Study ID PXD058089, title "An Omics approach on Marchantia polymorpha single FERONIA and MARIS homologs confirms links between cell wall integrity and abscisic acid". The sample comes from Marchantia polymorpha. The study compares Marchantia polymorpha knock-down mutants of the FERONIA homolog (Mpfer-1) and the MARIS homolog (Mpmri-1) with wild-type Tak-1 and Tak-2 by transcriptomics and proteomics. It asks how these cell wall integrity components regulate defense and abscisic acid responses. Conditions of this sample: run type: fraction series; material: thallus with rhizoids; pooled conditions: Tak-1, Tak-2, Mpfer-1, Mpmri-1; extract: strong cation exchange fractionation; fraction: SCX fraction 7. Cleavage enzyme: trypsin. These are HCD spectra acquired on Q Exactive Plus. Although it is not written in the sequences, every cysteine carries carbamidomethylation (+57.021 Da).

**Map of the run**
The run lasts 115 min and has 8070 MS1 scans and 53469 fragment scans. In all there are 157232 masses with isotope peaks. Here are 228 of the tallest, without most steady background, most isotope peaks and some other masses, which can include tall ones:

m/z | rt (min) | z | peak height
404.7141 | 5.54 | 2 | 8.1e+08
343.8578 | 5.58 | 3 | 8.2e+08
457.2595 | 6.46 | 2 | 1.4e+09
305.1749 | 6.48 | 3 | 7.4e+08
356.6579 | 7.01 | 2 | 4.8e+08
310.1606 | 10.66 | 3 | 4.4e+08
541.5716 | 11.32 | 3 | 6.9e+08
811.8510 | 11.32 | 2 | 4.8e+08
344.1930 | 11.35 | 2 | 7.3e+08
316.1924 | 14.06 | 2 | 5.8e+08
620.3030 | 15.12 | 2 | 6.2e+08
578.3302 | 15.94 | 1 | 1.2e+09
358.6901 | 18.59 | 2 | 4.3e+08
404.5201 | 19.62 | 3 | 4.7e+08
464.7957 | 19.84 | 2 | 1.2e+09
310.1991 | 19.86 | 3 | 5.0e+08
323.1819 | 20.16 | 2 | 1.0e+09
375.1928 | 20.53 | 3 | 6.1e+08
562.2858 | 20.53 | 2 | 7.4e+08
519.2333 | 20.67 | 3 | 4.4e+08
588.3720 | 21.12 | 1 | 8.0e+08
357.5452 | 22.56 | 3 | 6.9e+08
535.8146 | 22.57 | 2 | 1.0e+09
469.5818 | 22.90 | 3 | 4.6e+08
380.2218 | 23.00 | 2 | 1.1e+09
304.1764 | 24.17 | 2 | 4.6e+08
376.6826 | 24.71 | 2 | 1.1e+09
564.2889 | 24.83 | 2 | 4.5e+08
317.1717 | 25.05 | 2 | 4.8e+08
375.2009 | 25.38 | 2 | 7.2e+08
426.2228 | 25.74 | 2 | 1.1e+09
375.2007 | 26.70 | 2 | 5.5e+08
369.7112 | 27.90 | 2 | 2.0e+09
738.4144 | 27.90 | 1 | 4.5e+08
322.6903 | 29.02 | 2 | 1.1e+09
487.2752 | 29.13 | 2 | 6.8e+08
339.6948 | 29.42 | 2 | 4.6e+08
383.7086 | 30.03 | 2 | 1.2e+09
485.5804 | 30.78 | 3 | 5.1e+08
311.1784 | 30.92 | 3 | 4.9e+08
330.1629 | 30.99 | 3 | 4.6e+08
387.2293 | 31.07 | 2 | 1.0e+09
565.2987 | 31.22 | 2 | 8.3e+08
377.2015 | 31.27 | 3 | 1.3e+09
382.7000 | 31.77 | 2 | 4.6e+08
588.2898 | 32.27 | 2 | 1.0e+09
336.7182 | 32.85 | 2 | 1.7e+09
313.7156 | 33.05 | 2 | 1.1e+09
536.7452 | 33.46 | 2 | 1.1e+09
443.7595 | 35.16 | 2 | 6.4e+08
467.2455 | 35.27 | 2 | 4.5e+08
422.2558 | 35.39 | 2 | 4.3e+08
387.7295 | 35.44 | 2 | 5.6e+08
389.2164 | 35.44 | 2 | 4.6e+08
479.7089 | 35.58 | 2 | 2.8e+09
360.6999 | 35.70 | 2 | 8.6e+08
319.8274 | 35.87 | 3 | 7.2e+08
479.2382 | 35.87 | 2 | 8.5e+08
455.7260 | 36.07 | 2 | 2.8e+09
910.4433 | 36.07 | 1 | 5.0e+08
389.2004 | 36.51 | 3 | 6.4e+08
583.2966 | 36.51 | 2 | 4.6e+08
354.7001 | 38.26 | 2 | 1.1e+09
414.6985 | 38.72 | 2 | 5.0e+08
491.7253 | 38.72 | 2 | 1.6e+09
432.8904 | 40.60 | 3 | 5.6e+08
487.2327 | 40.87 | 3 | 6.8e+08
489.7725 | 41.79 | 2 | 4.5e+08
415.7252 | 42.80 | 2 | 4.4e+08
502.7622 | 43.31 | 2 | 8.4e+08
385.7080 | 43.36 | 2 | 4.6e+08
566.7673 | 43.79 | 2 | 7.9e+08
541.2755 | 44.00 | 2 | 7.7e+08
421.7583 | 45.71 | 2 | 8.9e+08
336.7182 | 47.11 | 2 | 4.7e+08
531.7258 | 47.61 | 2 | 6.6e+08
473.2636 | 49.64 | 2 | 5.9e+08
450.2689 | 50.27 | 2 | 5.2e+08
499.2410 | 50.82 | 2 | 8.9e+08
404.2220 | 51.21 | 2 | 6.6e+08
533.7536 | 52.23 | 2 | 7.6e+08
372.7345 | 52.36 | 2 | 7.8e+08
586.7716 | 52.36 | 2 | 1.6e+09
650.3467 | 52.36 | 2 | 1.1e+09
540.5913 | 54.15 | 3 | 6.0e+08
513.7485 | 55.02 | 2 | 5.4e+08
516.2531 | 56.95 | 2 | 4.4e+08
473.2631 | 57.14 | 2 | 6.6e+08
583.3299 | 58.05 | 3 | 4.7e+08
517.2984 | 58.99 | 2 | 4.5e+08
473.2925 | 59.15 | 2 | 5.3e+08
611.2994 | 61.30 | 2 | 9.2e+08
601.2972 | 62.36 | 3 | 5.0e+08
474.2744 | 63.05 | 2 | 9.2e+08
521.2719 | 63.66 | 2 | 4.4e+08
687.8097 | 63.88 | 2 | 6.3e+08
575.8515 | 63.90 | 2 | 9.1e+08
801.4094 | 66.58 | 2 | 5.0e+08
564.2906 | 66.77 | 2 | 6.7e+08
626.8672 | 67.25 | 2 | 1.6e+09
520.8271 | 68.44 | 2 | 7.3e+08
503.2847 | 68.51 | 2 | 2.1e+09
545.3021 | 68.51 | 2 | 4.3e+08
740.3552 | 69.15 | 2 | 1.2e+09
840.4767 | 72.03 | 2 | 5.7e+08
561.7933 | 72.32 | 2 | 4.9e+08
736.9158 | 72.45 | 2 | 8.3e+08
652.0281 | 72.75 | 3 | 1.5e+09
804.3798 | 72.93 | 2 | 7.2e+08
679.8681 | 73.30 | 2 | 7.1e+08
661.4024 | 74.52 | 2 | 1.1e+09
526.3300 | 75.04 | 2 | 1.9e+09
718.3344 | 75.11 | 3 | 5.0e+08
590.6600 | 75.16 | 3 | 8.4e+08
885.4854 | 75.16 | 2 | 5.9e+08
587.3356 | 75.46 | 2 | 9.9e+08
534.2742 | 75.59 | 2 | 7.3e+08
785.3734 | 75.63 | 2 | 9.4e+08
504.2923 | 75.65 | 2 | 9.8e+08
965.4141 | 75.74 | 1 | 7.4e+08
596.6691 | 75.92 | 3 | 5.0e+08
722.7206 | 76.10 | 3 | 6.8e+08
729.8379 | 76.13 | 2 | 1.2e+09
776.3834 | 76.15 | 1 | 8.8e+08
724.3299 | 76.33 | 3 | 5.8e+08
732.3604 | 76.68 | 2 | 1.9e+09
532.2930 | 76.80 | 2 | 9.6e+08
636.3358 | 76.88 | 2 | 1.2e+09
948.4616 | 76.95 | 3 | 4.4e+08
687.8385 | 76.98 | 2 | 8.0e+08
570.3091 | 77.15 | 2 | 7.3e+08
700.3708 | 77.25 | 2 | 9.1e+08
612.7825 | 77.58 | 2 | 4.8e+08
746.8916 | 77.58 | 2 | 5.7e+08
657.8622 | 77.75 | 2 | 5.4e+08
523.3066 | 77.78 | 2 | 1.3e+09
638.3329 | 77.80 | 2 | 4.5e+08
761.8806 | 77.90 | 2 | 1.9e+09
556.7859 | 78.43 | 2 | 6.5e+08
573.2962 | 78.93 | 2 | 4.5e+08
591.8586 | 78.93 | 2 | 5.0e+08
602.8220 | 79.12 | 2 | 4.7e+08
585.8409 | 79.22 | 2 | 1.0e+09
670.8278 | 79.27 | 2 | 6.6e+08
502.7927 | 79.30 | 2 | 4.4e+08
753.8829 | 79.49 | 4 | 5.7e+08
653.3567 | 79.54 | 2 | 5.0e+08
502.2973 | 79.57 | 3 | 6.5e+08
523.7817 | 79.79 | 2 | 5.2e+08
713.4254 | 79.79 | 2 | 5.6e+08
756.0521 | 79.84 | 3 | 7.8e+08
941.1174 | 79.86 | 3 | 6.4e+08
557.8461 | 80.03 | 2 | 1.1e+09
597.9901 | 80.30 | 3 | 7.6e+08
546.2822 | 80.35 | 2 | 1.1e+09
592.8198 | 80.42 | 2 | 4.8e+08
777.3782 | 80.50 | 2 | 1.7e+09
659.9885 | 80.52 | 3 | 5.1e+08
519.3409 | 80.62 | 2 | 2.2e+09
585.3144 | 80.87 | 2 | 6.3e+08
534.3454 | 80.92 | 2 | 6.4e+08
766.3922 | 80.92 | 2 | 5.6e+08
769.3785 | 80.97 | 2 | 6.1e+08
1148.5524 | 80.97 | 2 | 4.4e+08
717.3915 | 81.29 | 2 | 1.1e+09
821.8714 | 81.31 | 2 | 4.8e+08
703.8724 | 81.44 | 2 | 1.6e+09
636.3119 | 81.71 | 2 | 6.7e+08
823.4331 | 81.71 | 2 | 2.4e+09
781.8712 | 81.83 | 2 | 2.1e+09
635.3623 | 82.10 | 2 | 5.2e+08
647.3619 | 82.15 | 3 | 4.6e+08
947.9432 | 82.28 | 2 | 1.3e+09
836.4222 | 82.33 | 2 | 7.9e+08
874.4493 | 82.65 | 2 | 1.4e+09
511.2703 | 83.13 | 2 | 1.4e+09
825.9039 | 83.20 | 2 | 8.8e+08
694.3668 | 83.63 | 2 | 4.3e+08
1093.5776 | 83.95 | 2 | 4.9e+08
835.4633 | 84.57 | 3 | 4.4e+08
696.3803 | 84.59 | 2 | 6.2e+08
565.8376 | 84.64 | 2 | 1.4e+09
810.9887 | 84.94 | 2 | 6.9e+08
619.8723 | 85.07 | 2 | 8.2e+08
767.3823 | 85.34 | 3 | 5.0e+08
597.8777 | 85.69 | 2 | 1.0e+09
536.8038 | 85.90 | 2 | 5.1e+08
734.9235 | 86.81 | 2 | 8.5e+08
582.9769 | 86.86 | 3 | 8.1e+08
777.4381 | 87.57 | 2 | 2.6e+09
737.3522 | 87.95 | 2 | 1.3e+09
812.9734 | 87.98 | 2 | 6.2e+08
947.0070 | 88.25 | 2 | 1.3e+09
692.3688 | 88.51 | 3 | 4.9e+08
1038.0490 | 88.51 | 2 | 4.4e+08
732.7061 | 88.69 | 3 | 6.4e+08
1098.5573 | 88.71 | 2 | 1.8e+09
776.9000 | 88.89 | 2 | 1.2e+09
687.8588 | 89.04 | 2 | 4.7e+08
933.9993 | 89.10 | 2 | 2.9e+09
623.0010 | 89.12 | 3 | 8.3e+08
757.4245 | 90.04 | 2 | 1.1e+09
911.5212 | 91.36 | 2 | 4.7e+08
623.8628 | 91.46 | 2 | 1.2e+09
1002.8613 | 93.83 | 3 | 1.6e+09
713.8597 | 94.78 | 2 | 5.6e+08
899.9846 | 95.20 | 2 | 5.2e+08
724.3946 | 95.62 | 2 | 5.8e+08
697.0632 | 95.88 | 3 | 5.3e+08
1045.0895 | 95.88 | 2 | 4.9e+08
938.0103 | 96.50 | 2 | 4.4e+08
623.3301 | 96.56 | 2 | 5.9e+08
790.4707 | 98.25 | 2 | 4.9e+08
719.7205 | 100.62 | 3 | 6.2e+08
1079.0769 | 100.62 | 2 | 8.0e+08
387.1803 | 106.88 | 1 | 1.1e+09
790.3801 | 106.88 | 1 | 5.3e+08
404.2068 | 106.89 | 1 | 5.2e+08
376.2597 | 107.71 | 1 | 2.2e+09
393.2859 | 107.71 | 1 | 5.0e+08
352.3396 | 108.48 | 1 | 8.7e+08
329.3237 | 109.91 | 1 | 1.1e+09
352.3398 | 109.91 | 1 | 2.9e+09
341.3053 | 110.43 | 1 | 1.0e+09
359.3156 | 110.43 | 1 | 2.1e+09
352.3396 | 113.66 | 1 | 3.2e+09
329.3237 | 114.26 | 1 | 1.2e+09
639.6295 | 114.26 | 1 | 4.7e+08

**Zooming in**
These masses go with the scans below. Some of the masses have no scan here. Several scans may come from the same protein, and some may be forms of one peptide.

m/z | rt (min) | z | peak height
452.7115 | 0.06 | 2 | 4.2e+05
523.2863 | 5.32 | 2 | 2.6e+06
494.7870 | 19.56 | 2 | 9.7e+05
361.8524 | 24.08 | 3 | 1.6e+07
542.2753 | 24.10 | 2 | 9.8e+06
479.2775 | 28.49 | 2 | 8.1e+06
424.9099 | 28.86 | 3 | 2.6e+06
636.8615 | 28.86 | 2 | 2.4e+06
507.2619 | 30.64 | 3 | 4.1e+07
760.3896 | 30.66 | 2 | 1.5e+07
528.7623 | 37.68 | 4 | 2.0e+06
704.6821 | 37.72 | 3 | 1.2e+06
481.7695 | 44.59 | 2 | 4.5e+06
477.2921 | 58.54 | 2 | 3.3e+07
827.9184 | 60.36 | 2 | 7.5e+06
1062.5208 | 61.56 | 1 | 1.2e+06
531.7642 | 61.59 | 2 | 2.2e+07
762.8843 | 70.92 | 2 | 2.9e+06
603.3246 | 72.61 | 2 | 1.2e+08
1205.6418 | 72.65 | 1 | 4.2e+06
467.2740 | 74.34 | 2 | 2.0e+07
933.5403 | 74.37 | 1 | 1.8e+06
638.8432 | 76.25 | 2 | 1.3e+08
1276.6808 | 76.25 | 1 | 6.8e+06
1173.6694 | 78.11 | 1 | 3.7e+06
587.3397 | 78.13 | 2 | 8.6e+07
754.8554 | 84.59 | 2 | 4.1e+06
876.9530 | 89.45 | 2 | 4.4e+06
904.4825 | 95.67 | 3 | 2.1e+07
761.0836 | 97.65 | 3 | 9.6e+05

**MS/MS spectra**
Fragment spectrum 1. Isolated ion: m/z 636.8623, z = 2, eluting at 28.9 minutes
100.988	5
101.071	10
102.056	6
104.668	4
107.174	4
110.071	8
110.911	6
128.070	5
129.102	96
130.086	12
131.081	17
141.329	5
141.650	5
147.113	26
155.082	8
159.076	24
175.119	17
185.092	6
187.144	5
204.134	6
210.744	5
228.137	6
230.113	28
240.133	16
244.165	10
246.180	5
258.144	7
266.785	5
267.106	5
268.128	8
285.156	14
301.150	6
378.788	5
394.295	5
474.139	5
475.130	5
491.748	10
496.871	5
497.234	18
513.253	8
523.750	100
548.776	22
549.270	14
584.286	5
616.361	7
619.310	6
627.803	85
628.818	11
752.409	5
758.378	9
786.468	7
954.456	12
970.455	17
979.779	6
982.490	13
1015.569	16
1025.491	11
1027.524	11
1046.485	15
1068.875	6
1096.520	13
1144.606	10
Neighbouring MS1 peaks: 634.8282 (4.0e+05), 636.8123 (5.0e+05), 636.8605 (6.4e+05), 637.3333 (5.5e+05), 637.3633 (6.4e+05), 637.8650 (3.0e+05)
Interpretation: KETQAVIEQVK - 0.90
Explained peaks:
101.071,imm. Q
102.056,imm. E
129.102,y1-H2O
130.086,y1-NH3
147.113,y1
240.133,b2-H2O
246.180,y2
258.144,b2
616.361,y5
786.468,y7
1015.569,y9
1027.524,b9
1144.606,y10

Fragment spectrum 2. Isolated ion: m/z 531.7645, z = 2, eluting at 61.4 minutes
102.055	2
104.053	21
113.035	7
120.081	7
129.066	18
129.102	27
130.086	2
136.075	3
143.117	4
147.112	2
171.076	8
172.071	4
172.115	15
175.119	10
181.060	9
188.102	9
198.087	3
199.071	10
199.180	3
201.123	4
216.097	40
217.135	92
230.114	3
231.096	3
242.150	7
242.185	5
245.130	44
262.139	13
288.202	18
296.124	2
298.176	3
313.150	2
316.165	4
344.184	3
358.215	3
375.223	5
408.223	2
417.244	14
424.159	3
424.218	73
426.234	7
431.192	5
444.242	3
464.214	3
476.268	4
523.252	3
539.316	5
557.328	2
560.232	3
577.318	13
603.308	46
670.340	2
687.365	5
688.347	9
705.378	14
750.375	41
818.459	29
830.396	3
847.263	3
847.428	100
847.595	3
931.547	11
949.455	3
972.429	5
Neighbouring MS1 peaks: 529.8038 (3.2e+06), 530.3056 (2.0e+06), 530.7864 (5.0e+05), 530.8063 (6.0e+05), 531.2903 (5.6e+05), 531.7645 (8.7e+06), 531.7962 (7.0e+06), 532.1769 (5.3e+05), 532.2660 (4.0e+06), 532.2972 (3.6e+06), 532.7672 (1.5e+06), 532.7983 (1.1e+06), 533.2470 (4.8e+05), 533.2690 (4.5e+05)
Interpretation: TNPFADELR - 0.99
Explained peaks:
102.055,imm. E
120.081,imm. F
175.119,y1
188.102,a2
198.087,b2-H2O
199.071,b2-NH3
216.097,b2
288.202,y2
296.124,b3-NH3
313.150,b3
316.165,PFA internal
417.244,y3
424.218,y7++
431.192,PFAD internal
523.252,precursor-NH3++
560.232,PFADE internal
603.308,y5
750.375,y6
830.396,y7-NH3
847.428,y7

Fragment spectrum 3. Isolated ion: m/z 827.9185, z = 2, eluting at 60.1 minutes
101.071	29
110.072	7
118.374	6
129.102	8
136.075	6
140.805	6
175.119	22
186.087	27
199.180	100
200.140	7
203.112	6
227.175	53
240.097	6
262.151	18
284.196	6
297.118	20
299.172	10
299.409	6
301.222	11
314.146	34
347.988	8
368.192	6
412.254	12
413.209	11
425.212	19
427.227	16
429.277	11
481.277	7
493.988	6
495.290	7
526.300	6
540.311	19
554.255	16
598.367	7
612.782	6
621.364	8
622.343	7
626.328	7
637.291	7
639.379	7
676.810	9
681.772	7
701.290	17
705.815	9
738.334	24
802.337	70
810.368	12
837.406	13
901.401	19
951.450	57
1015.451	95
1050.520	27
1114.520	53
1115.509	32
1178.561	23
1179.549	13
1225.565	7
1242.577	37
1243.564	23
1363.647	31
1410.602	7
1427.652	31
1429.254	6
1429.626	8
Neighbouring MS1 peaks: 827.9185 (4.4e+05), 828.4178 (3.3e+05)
Interpretation: no reliable match
Several fragments fit a peptide of similar m/z: LIGQQVNVTM(ox)EYSR, 2+, precursor 827.42. Ions: y1 175.119, b2 227.175, y2 262.151, b3 284.196, b4 412.254, y3 425.212, b5 540.311, y4 554.255, b6 639.379, y5 701.290, y6 802.337, y8 1015.451, y9 1114.520, y10 1242.577, y12 1427.652

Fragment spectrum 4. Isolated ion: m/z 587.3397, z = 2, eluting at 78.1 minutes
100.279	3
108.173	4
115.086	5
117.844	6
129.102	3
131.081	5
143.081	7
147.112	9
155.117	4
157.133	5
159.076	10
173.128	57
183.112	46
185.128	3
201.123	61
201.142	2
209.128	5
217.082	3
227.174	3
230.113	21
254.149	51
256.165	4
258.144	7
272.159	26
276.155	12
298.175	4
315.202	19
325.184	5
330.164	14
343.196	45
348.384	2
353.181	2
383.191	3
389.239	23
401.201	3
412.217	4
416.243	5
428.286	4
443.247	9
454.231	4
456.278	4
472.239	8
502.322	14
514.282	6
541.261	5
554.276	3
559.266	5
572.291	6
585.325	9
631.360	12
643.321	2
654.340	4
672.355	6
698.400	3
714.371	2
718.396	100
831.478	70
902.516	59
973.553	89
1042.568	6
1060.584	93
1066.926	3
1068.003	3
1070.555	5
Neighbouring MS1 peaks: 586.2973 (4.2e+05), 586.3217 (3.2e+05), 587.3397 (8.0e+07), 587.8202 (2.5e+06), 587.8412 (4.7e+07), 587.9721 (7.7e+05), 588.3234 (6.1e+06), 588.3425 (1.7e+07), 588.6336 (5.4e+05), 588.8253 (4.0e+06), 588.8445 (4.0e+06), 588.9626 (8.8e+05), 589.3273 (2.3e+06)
Interpretation: ISAAISEILEK - 0.99
Explained peaks:
115.086,AA-CO internal
129.102,y1-H2O
131.081,SA-CO internal
143.081,AA internal
147.112,y1
157.133,AI-CO internal
159.076,SA internal
173.128,a2
183.112,b2-H2O
185.128,AI internal
201.123,b2
217.082,SE internal
227.174,IL internal
230.113,SAA internal
254.149,b3-H2O
256.165,AAI internal
258.144,y2-H2O
272.159,b3
276.155,y2
315.202,a4
325.184,b4-H2O
330.164,ISE internal
343.196,b4
389.239,y3
401.201,AISE internal
416.243,y7++
428.286,a5
443.247,y8-NH3++
456.278,b5
502.322,y4
631.360,y5
654.340,b7-H2O
672.355,b7
718.396,y6
831.478,y7
902.516,y8
973.553,y9
1042.568,y10-H2O
1060.584,y10

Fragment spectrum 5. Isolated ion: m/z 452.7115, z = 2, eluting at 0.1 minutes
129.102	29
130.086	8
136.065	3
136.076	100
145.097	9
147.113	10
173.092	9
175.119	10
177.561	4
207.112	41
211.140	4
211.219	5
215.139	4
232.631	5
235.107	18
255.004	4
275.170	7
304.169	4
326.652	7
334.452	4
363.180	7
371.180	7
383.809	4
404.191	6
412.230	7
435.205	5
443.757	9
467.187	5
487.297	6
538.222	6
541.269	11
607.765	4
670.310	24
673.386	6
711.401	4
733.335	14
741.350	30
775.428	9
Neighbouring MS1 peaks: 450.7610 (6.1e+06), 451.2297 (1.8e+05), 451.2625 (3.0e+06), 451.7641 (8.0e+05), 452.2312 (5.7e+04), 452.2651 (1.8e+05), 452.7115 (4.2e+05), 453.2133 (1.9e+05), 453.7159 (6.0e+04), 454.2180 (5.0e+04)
Interpretation: YAEEHAGK - 0.99
Explained peaks:
129.102,y1-H2O
130.086,y1-NH3
136.076,imm. Y
147.113,y1
207.112,a2
235.107,b2
275.170,y3
326.652,y6-H2O++
371.180,y7++
412.230,y4
467.187,AEEH internal
541.269,y5
670.310,y6
741.350,y7

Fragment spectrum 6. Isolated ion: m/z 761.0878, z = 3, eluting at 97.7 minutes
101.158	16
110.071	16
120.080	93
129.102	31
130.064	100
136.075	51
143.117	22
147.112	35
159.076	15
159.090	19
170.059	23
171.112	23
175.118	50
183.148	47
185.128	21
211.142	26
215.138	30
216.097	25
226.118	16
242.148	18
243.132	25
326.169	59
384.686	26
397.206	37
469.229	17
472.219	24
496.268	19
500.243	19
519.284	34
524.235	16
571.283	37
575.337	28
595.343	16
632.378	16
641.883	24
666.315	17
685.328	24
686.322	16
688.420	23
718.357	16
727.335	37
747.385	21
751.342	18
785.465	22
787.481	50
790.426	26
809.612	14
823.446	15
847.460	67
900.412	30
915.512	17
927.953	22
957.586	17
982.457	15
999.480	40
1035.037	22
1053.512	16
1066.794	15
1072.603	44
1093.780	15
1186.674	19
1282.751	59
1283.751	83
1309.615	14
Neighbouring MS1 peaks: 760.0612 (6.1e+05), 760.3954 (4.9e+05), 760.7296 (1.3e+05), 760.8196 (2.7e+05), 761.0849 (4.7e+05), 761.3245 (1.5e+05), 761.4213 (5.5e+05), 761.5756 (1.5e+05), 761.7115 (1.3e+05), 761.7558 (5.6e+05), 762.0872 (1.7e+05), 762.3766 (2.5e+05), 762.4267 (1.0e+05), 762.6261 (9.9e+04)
Interpretation: PM(ox)LNVNTNVPLDAVVISDILK - 0.99
Explained peaks:
129.102,y1-H2O
147.112,y1
326.169,PLD internal
397.206,PLDA internal
472.219,b4
571.283,b5
575.337,y5
595.343,PLDAVV internal
641.883,y12++
685.328,b6
688.420,y6
787.481,y7
847.460,y16-NH3++
900.412,b8
957.586,y9
982.457,b9-NH3
999.480,b9
1072.603,y10
1282.751,y12
1283.751,y12 13C

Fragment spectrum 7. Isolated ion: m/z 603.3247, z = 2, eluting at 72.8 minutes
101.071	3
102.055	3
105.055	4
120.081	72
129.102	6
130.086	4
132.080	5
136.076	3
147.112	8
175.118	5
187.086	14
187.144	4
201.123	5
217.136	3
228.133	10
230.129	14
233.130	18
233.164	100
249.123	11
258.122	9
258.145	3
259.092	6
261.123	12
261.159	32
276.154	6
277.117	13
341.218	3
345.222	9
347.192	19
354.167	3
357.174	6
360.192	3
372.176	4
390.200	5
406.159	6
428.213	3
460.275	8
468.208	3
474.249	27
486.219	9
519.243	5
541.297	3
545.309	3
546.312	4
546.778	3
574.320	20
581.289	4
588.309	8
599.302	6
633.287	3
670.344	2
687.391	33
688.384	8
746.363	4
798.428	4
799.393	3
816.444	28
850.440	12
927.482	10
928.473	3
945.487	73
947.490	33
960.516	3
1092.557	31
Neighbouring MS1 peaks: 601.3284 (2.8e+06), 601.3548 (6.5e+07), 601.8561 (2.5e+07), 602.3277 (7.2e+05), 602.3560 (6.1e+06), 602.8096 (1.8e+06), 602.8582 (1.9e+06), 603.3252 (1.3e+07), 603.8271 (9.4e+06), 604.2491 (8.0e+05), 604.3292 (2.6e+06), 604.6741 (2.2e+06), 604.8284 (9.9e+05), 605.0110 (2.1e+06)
Interpretation: IFEEINIAEK - 0.99
Explained peaks:
102.055,imm. E
120.081,imm. F
129.102,y1-H2O
130.086,y1-NH3
147.112,y1
228.133,IN internal
233.164,a2
249.123,FE-CO internal
258.145,y2-H2O
259.092,EE internal
261.159,b2
276.154,y2
277.117,FE internal
341.218,INI internal
347.192,y3
354.167,EEI-H2O internal
357.174,EIN internal
372.176,EEI internal
390.200,b3
406.159,FEE internal
428.213,NIAE internal
460.275,y4
486.219,EEIN internal
519.243,b4
546.778,y9++
574.320,y5
746.363,b6
798.428,y7-H2O
816.444,y7
927.482,y8-H2O
945.487,y8
1092.557,y9

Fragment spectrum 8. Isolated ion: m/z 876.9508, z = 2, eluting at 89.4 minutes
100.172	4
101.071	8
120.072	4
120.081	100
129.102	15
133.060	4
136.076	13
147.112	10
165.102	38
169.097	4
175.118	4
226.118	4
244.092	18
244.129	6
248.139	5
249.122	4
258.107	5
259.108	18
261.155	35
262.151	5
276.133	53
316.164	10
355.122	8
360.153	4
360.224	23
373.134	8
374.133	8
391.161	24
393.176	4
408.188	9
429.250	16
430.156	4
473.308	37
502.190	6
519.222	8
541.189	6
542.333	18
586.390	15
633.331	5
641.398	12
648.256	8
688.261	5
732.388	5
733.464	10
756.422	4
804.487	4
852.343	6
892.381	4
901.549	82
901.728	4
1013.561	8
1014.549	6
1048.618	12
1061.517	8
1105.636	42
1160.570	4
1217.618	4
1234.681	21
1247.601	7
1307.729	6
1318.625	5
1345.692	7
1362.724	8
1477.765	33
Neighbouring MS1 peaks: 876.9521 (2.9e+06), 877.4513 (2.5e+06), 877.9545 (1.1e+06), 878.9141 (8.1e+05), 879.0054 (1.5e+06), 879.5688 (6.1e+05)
Interpretation: FQDQEGFPAFILVNK - 0.99
Explained peaks:
101.071,imm. Q
120.081,imm. F
129.102,y1-H2O
147.112,y1
169.097,PA internal
244.092,QD internal
244.129,y2-NH3
248.139,a2
258.107,QE internal
259.108,b2-NH3
261.155,y2
276.133,b2
316.164,FPA internal
355.122,DQE-H2O internal
360.224,y3
373.134,DQE internal
374.133,b3-NH3
391.161,b3
429.250,PAFI internal
430.156,DQEG internal
473.308,y4
502.190,b4-NH3
519.222,b4
542.333,PAFIL internal
586.390,y5
641.398,PAFILV internal
648.256,b5
688.261,b6-NH3
733.464,y6
852.343,b7
901.549,y8
1048.618,y9
1105.636,y10
1234.681,y11
1477.765,y13

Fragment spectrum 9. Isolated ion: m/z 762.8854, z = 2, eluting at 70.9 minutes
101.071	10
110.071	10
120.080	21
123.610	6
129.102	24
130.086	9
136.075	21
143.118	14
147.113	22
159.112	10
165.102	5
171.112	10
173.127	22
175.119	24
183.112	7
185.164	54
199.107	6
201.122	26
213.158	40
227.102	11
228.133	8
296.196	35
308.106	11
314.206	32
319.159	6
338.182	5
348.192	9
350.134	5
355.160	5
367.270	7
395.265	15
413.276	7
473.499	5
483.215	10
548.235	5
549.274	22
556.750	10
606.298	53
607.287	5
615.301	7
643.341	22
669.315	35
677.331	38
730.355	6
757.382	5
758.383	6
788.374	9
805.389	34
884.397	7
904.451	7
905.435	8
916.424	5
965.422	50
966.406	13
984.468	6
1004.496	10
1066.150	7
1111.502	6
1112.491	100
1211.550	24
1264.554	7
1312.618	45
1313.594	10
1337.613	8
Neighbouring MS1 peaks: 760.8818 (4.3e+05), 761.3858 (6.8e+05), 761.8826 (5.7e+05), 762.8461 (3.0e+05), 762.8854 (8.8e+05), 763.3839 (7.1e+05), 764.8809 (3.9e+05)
Interpretation: LVTVFCQAGPNYR - 0.99
Explained peaks:
101.071,imm. Q
120.080,imm. F
136.075,imm. Y
173.127,VT-CO internal
175.119,y1
183.112,VT-H2O internal
185.164,a2
201.122,VT internal
213.158,b2
296.196,b3-H2O
308.106,FC internal
314.206,b3
338.182,y2
348.192,TVF internal
395.265,b4-H2O
413.276,b4
483.215,y8++
548.235,y9-NH3++
549.274,y4
556.750,y9++
606.298,y5
677.331,y6
788.374,y7-NH3
805.389,y7
965.422,y8
1112.491,y9
1211.550,y10
1312.618,y11

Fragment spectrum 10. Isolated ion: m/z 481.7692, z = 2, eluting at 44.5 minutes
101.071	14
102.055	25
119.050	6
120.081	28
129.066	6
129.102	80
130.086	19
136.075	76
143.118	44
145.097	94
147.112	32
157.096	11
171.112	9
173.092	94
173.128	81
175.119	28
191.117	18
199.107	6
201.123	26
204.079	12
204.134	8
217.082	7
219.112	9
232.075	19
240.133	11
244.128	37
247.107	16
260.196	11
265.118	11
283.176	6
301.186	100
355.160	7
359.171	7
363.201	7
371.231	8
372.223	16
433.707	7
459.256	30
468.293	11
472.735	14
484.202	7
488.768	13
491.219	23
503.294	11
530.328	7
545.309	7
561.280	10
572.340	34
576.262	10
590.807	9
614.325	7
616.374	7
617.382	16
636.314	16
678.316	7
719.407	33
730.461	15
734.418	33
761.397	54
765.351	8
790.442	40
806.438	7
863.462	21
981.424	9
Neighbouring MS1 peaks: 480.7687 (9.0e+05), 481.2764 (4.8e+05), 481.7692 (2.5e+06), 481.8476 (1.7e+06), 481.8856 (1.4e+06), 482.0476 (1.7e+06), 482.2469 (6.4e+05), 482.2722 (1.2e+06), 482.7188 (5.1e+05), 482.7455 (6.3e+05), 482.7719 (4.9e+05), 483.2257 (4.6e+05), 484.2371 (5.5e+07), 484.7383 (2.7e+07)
Interpretation: TAAFISAPGK - 0.99
Explained peaks:
120.081,imm. F
129.102,y1-H2O
130.086,y1-NH3
145.097,a2
147.112,y1
173.092,b2
204.134,y2
244.128,b3
283.176,y3-H2O
301.186,y3
372.223,y4
459.256,y5
572.340,y6
719.407,y7
790.442,y8

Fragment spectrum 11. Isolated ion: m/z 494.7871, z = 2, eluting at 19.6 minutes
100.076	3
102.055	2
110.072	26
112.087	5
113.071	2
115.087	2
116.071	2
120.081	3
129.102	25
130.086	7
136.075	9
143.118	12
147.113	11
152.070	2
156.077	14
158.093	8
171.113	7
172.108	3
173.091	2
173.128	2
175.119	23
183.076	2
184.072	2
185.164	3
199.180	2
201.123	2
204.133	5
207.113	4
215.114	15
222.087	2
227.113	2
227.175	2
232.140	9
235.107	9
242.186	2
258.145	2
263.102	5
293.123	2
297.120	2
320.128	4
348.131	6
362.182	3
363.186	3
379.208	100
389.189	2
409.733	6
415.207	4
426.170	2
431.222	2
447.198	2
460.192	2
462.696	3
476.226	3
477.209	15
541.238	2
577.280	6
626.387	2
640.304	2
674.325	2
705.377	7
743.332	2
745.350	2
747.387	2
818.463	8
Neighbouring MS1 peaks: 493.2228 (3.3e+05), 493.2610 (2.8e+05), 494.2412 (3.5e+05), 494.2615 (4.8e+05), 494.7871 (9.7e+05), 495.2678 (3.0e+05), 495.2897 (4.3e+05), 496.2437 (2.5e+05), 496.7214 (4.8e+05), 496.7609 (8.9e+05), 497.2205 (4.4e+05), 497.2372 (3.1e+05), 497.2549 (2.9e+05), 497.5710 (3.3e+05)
Interpretation: AVIKVDSEK - 0.80
Explained peaks:
102.055,imm. E
129.102,y1-H2O
130.086,y1-NH3
143.118,a2
147.113,y1
171.113,b2
258.145,y2-H2O
363.186,y3
409.733,y7++
577.280,y5
626.387,b6
705.377,y6
818.463,y7

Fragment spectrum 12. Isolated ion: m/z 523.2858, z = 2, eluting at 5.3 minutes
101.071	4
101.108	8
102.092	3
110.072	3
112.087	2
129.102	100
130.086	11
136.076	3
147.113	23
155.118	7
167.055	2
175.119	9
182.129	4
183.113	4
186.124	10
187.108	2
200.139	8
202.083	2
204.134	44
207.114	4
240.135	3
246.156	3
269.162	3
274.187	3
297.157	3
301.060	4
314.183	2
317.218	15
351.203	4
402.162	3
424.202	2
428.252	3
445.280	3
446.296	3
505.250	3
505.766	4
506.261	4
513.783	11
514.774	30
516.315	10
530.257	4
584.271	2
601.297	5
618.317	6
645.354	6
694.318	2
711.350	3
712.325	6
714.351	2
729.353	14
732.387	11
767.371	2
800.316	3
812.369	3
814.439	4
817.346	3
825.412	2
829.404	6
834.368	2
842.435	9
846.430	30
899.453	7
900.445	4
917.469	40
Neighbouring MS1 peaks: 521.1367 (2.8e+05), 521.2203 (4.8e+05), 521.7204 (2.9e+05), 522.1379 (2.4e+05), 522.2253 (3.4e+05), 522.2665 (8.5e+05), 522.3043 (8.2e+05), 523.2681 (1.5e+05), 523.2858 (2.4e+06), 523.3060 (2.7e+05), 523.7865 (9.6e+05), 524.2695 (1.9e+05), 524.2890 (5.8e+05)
Interpretation: KANSEAQLGK - 0.99
Explained peaks:
101.071,imm. Q
101.108,a1
129.102,y1-H2O
130.086,y1-NH3
147.113,y1
182.129,b2-H2O
183.113,b2-NH3
186.124,y2-H2O
187.108,y2-NH3
200.139,b2
202.083,NS internal
204.134,y2
297.157,b3-NH3
314.183,b3
317.218,y3
402.162,ANSE internal
428.252,y4-NH3
445.280,y4
514.774,precursor-NH3++
516.315,y5
530.257,b5
584.271,b6-NH3
601.297,b6
645.354,y6
712.325,b7-NH3
729.353,b7
732.387,y7
814.439,a8
825.412,b8-NH3
829.404,y8-NH3
842.435,b8
846.430,y8
899.453,b9
900.445,y9-NH3
917.469,y9

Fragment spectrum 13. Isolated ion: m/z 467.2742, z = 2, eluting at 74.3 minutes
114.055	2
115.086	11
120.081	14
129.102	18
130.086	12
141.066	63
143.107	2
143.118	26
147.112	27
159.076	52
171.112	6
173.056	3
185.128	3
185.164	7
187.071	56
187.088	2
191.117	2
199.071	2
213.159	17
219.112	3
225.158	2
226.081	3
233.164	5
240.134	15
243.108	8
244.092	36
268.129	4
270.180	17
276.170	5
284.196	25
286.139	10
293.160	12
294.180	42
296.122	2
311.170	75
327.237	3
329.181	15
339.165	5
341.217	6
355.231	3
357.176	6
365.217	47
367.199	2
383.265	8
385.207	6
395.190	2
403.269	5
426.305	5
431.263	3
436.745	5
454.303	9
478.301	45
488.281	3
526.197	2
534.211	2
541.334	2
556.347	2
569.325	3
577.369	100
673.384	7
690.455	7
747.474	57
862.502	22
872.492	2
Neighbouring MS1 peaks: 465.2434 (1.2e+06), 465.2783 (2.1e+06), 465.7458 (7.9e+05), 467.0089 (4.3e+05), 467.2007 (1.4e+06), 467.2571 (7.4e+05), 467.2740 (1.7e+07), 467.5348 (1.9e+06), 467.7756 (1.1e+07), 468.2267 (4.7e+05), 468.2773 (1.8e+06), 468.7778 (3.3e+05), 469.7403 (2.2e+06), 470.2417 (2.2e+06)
Interpretation: ADGIVLAFK - 0.99
Explained peaks:
120.081,imm. F
129.102,y1-H2O
130.086,y1-NH3
143.118,GI-CO internal
147.112,y1
159.076,a2
171.112,GI internal
173.056,DG internal
185.128,LA internal
185.164,IV-CO internal
187.071,b2
191.117,AF-CO internal
213.159,IV internal
219.112,AF internal
226.081,b3-H2O
244.092,b3
270.180,GIV internal
276.170,y2-H2O
284.196,VLA internal
286.139,DGI internal
294.180,y2
329.181,a4
339.165,b4-H2O
357.176,b4
365.217,y3
383.265,GIVL internal
385.207,DGIV internal
431.263,VLAF internal
478.301,y4
541.334,a6
569.325,b6
577.369,y5
690.455,y6
747.474,y7
862.502,y8

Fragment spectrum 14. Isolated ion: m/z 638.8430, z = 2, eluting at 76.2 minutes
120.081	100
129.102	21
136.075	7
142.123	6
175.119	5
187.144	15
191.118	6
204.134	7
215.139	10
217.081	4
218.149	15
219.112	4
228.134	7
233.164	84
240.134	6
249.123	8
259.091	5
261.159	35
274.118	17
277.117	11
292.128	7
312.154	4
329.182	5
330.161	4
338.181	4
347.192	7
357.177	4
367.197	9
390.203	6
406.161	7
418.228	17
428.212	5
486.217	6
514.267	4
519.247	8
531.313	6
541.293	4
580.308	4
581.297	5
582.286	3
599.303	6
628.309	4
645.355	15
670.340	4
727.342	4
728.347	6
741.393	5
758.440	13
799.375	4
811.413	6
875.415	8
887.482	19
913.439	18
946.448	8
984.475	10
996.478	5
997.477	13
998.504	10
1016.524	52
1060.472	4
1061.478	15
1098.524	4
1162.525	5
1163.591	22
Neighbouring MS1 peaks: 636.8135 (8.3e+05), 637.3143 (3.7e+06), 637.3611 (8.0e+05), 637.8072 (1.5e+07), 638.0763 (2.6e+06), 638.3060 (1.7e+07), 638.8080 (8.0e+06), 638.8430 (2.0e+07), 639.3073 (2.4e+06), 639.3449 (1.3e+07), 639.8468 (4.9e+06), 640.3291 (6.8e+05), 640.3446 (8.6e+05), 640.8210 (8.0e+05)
Against scan 7, the neutral mass is about 71.04 Da heavier. Recurring here: scan 7's b2, b3 and b4. Moved by the same mass: scan 7's y1 to 218.149 (y2 here), y2 to 347.192 (y3 here), y3 to 418.228 (y4 here), y4 to 531.313 (y5 here), y5 to 645.355 (y6 here).
Interpretation: IFEEINIAEKA - 0.99
Explained peaks:
120.081,imm. F
218.149,y2
228.134,IN internal
233.164,a2
249.123,FE-CO internal
259.091,EE internal
261.159,b2
277.117,FE internal
329.182,y3-H2O
330.161,y3-NH3
347.192,y3
357.177,EIN internal
390.203,b3
406.161,FEE internal
418.228,y4
428.212,NIAE internal
486.217,EEIN internal
519.247,b4
531.313,y5
645.355,y6
758.440,y7
887.482,y8
998.504,y9-H2O
1016.524,y9
1163.591,y10

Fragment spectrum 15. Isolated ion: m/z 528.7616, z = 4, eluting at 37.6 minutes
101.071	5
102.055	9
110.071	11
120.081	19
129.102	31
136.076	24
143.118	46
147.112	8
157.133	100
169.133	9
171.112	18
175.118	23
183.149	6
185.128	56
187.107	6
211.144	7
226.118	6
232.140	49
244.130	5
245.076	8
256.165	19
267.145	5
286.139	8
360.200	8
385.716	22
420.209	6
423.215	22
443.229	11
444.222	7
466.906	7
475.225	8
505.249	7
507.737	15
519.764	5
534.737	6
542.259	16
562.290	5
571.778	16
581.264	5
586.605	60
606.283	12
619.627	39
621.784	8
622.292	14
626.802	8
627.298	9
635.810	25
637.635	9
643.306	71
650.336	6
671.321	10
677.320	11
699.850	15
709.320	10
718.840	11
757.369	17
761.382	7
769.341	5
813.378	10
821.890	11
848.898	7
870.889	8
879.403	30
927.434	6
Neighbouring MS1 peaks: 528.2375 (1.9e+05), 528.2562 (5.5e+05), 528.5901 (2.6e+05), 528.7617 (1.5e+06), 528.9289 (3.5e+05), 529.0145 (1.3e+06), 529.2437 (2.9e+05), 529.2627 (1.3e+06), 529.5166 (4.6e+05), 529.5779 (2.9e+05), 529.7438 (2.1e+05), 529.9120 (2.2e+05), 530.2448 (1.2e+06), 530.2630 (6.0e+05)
Interpretation: ALAVDEDKQQEDVARPDGR - 0.99
Explained peaks:
101.071,imm. Q
102.055,imm. E
143.118,AV-CO internal
157.133,a2
171.112,AV internal
175.118,y1
185.128,b2
232.140,y2
244.130,DK internal
245.076,DE internal
256.165,b3
286.139,AVD internal
385.716,y7++
443.229,y8++
444.222,y4
466.906,y12+++
505.249,y13+++
571.778,y10++
586.605,y15+++
619.627,y16+++
626.802,y11-H2O++
627.298,y11-NH3++
635.810,y11++
643.306,y17+++
699.850,y12++
757.369,y13++
813.378,y14-NH3++
821.890,y14++
870.889,y15-NH3++
879.403,y15++

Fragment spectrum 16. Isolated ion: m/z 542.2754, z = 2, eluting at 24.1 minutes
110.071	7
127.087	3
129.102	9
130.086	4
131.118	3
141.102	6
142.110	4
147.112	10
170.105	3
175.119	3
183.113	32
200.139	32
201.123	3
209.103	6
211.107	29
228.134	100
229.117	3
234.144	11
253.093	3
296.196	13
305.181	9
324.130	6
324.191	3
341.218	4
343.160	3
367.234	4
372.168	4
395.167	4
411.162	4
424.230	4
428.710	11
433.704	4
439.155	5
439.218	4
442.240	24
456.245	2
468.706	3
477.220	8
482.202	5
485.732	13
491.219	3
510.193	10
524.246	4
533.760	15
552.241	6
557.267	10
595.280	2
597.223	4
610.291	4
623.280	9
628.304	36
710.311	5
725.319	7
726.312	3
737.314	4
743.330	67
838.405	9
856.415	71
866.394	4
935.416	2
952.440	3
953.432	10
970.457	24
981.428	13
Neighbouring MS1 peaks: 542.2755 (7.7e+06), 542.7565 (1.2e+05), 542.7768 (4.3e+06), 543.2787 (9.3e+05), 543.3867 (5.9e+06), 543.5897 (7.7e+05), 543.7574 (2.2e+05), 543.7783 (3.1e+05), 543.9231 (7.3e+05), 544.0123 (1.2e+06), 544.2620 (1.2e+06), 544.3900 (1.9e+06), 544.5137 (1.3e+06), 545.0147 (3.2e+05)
Interpretation: LNLDADHASK - 0.99
Explained peaks:
110.071,imm. H
129.102,y1-H2O
130.086,y1-NH3
147.112,y1
200.139,a2
201.123,LD-CO internal
209.103,HA internal
211.107,b2-NH3
228.134,b2
229.117,LD internal
234.144,y2
253.093,DH internal
305.181,y3
324.130,ADH internal
324.191,b3-NH3
341.218,b3
343.160,NLD internal
372.168,y7++
395.167,ADHA internal
411.162,DHAS internal
424.230,y4-H2O
428.710,y8++
439.155,DADH internal
439.218,b4-NH3
442.240,y4
456.245,b4
477.220,y9-NH3++
485.732,y9++
533.760,precursor-NH3++
557.267,y5
610.291,y6-H2O
628.304,y6
725.319,y7-H2O
743.330,y7
838.405,y8-H2O
856.415,y8
952.440,y9-H2O
953.432,y9-NH3
970.457,y9

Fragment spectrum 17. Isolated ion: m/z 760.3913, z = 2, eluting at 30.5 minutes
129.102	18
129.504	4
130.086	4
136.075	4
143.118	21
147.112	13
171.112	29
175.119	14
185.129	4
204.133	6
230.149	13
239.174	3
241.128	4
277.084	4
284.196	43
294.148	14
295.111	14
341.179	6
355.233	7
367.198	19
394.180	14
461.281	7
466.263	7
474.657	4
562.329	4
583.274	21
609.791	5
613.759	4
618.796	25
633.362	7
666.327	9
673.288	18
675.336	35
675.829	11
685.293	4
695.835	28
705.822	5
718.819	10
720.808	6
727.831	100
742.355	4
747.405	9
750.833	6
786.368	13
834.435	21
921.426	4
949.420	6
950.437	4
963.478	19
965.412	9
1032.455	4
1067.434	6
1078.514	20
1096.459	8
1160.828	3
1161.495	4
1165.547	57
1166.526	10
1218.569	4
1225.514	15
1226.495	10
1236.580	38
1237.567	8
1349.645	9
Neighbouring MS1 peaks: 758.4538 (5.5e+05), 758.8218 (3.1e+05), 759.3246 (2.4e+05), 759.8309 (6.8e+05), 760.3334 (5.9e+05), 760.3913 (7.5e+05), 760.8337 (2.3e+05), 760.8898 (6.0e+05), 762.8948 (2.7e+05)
Interpretation: GILASDESNATTGKR - 0.99
Explained peaks:
143.118,a2
171.112,b2
175.119,y1
185.129,LA internal
284.196,b3
355.233,b4
461.281,y4
562.329,y5
583.274,y11++
609.791,y12-H2O++
618.796,y12++
633.362,y6
666.327,y13-H2O++
675.336,y13++
747.405,y7
834.435,y8
963.478,y9
1078.514,y10
1165.547,y11
1218.569,y12-H2O
1236.580,y12

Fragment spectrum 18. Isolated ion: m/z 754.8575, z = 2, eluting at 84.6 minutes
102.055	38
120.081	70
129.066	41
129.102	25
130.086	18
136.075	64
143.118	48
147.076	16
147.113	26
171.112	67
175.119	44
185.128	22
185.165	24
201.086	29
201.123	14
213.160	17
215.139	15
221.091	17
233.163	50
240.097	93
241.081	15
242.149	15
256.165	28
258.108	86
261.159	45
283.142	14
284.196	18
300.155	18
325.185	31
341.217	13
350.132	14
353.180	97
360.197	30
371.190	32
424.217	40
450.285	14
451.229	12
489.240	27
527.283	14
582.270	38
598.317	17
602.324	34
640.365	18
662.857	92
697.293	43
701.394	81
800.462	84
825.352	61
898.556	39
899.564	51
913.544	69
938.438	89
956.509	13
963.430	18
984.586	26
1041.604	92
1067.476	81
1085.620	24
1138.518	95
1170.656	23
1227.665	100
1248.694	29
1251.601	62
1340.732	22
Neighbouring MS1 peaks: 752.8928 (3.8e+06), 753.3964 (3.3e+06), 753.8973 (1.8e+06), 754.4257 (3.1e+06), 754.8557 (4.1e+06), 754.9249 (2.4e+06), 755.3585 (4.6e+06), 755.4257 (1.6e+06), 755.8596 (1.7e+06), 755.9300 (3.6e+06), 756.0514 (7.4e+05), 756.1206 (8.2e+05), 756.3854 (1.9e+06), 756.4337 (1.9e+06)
Interpretation: EQLAELQDMFER - 0.99
Explained peaks:
102.055,a1
120.081,imm. F
175.119,y1
240.097,b2-H2O
241.081,b2-NH3
258.108,b2
353.180,b3-H2O
371.190,b3
424.217,b4-H2O
451.229,y3
582.270,y4
697.293,y5
825.352,y6
938.438,y7
1067.476,y8
1138.518,y9
1251.601,y10

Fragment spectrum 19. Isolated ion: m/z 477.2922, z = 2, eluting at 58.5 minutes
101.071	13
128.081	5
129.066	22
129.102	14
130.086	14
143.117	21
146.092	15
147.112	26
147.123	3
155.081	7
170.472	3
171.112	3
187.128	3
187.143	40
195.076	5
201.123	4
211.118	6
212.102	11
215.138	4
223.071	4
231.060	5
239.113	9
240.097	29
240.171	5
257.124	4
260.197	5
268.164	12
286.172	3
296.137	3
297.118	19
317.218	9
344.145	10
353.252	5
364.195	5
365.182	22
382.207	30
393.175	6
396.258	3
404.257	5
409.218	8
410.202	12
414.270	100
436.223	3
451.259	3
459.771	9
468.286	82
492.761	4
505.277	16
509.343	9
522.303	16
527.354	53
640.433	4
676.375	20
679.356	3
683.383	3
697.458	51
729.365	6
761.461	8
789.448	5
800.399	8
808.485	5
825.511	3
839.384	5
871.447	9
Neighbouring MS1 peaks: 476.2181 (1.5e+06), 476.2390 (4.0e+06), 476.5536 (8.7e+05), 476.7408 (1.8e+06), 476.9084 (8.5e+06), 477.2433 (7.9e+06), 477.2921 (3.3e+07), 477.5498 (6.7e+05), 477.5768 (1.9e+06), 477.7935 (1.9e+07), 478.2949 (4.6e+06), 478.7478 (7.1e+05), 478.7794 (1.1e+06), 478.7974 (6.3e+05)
Interpretation: QQGILPGIK - 0.99
Explained peaks:
101.071,a1
129.102,y1-H2O
130.086,y1-NH3
143.117,GI-CO internal
147.112,y1
155.081,PG internal
171.112,GI internal
239.113,b2-H2O
240.097,b2-NH3
257.124,b2
260.197,y2
268.164,LPG internal
296.137,b3-H2O
297.118,b3-NH3
317.218,y3
396.258,y4-H2O
409.218,b4-H2O
410.202,b4-NH3
414.270,y4
468.286,precursor-H2O++
522.303,b5-H2O
527.354,y5
640.433,y6
676.375,b7-H2O
697.458,y7
808.485,y8-NH3
825.511,y8

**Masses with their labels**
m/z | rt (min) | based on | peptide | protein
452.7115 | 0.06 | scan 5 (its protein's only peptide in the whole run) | YAEEHAGK | Pre-mRNA-processing factor 17 (A0A176VSF6) (rests on one peptide)
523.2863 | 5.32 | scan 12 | KANSEAQLGK | Fructose-bisphosphate aldolase (A0A176W6T7)
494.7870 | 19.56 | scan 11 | AVIKVDSEK (uncertain) | Fructose-bisphosphate aldolase (A0A176W6T7), if the peptide is right
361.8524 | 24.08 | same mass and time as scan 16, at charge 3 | LNLDADHASK | Uncharacterized protein (A0AAF6B5H7)
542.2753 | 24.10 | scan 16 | LNLDADHASK | Uncharacterized protein (A0AAF6B5H7)
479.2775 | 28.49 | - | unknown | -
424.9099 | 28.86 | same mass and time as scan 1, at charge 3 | KETQAVIEQVK | Photosystem II Psb27 protein (A0A176W3U1)
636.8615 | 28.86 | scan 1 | KETQAVIEQVK | Photosystem II Psb27 protein (A0A176W3U1)
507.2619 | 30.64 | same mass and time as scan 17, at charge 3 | GILASDESNATTGKR | Fructose-bisphosphate aldolase (A0A176W6T7)
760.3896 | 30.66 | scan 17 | GILASDESNATTGKR | Fructose-bisphosphate aldolase (A0A176W6T7)
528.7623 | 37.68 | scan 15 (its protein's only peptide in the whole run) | ALAVDEDKQQEDVARPDGR | Serine aminopeptidase S33 domain-containing protein (A0AAF6BNP4) (rests on one peptide)
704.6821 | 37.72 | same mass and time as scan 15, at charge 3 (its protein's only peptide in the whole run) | ALAVDEDKQQEDVARPDGR | Serine aminopeptidase S33 domain-containing protein (A0AAF6BNP4) (rests on one peptide)
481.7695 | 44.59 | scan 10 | TAAFISAPGK | Fructose-bisphosphate aldolase (A0A176W6T7)
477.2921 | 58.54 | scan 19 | QQGILPGIK | Fructose-bisphosphate aldolase (A0A176W6T7)
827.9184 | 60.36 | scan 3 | unknown | -
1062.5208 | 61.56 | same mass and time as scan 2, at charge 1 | TNPFADELR | Fructose-bisphosphate aldolase (A0A176W6T7)
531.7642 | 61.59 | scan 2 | TNPFADELR | Fructose-bisphosphate aldolase (A0A176W6T7)
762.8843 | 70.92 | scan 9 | LVTVFCQAGPNYR | Uncharacterized protein (A0AAF6B5H7)
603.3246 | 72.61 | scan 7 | IFEEINIAEK | Photosystem II Psb27 protein (A0A176W3U1)
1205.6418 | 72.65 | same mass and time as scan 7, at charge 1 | IFEEINIAEK | Photosystem II Psb27 protein (A0A176W3U1)
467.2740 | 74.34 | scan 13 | ADGIVLAFK | Uncharacterized protein (A0AAF6B5H7)
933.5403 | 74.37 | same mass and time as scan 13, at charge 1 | ADGIVLAFK | Uncharacterized protein (A0AAF6B5H7)
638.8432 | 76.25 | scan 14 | IFEEINIAEKA | Photosystem II Psb27 protein (A0A176W3U1)
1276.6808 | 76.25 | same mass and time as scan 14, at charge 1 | IFEEINIAEKA | Photosystem II Psb27 protein (A0A176W3U1)
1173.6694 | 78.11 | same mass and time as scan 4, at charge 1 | ISAAISEILEK | L-dopachrome isomerase (A0A176VX06)
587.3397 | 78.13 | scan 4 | ISAAISEILEK | L-dopachrome isomerase (A0A176VX06)
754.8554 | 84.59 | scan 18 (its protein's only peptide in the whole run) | EQLAELQDMFER | EF-hand domain-containing protein (A0A176WQM3) (rests on one peptide)
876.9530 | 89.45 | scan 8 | FQDQEGFPAFILVNK | Uncharacterized protein (A0AAF6B5H7)
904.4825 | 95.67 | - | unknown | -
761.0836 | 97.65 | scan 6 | PM(ox)LNVNTNVPLDAVVISDILK | L-dopachrome isomerase (A0A176VX06)

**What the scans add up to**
- Scans 1, 7 and 14: 3 peptides of Photosystem II Psb27 protein (AXG93_4193s1040, A0A176W3U1). These scans cover residues 182-192 and 265-275 of its 296 residues.
- Scans 2, 10, 12, 17 and 19: 5 peptides of Fructose-bisphosphate aldolase (AXG93_684s1190, A0A176W6T7). These scans cover residues 84-92, 94-118, 174-182 and 407-416 of its 440 residues. Scan 11 may belong here too.
- Scans 4 and 6: 2 peptides of L-dopachrome isomerase (AXG93_4620s1640, A0A176VX06). These scans cover residues 2-22 and 89-99 of its 135 residues.
- Scans 8, 9, 13 and 16: 4 peptides of Uncharacterized protein (Mp_4g02400, A0AAF6B5H7). These scans cover residues 77-89, 94-102, 120-134 and 187-196 of its 228 residues.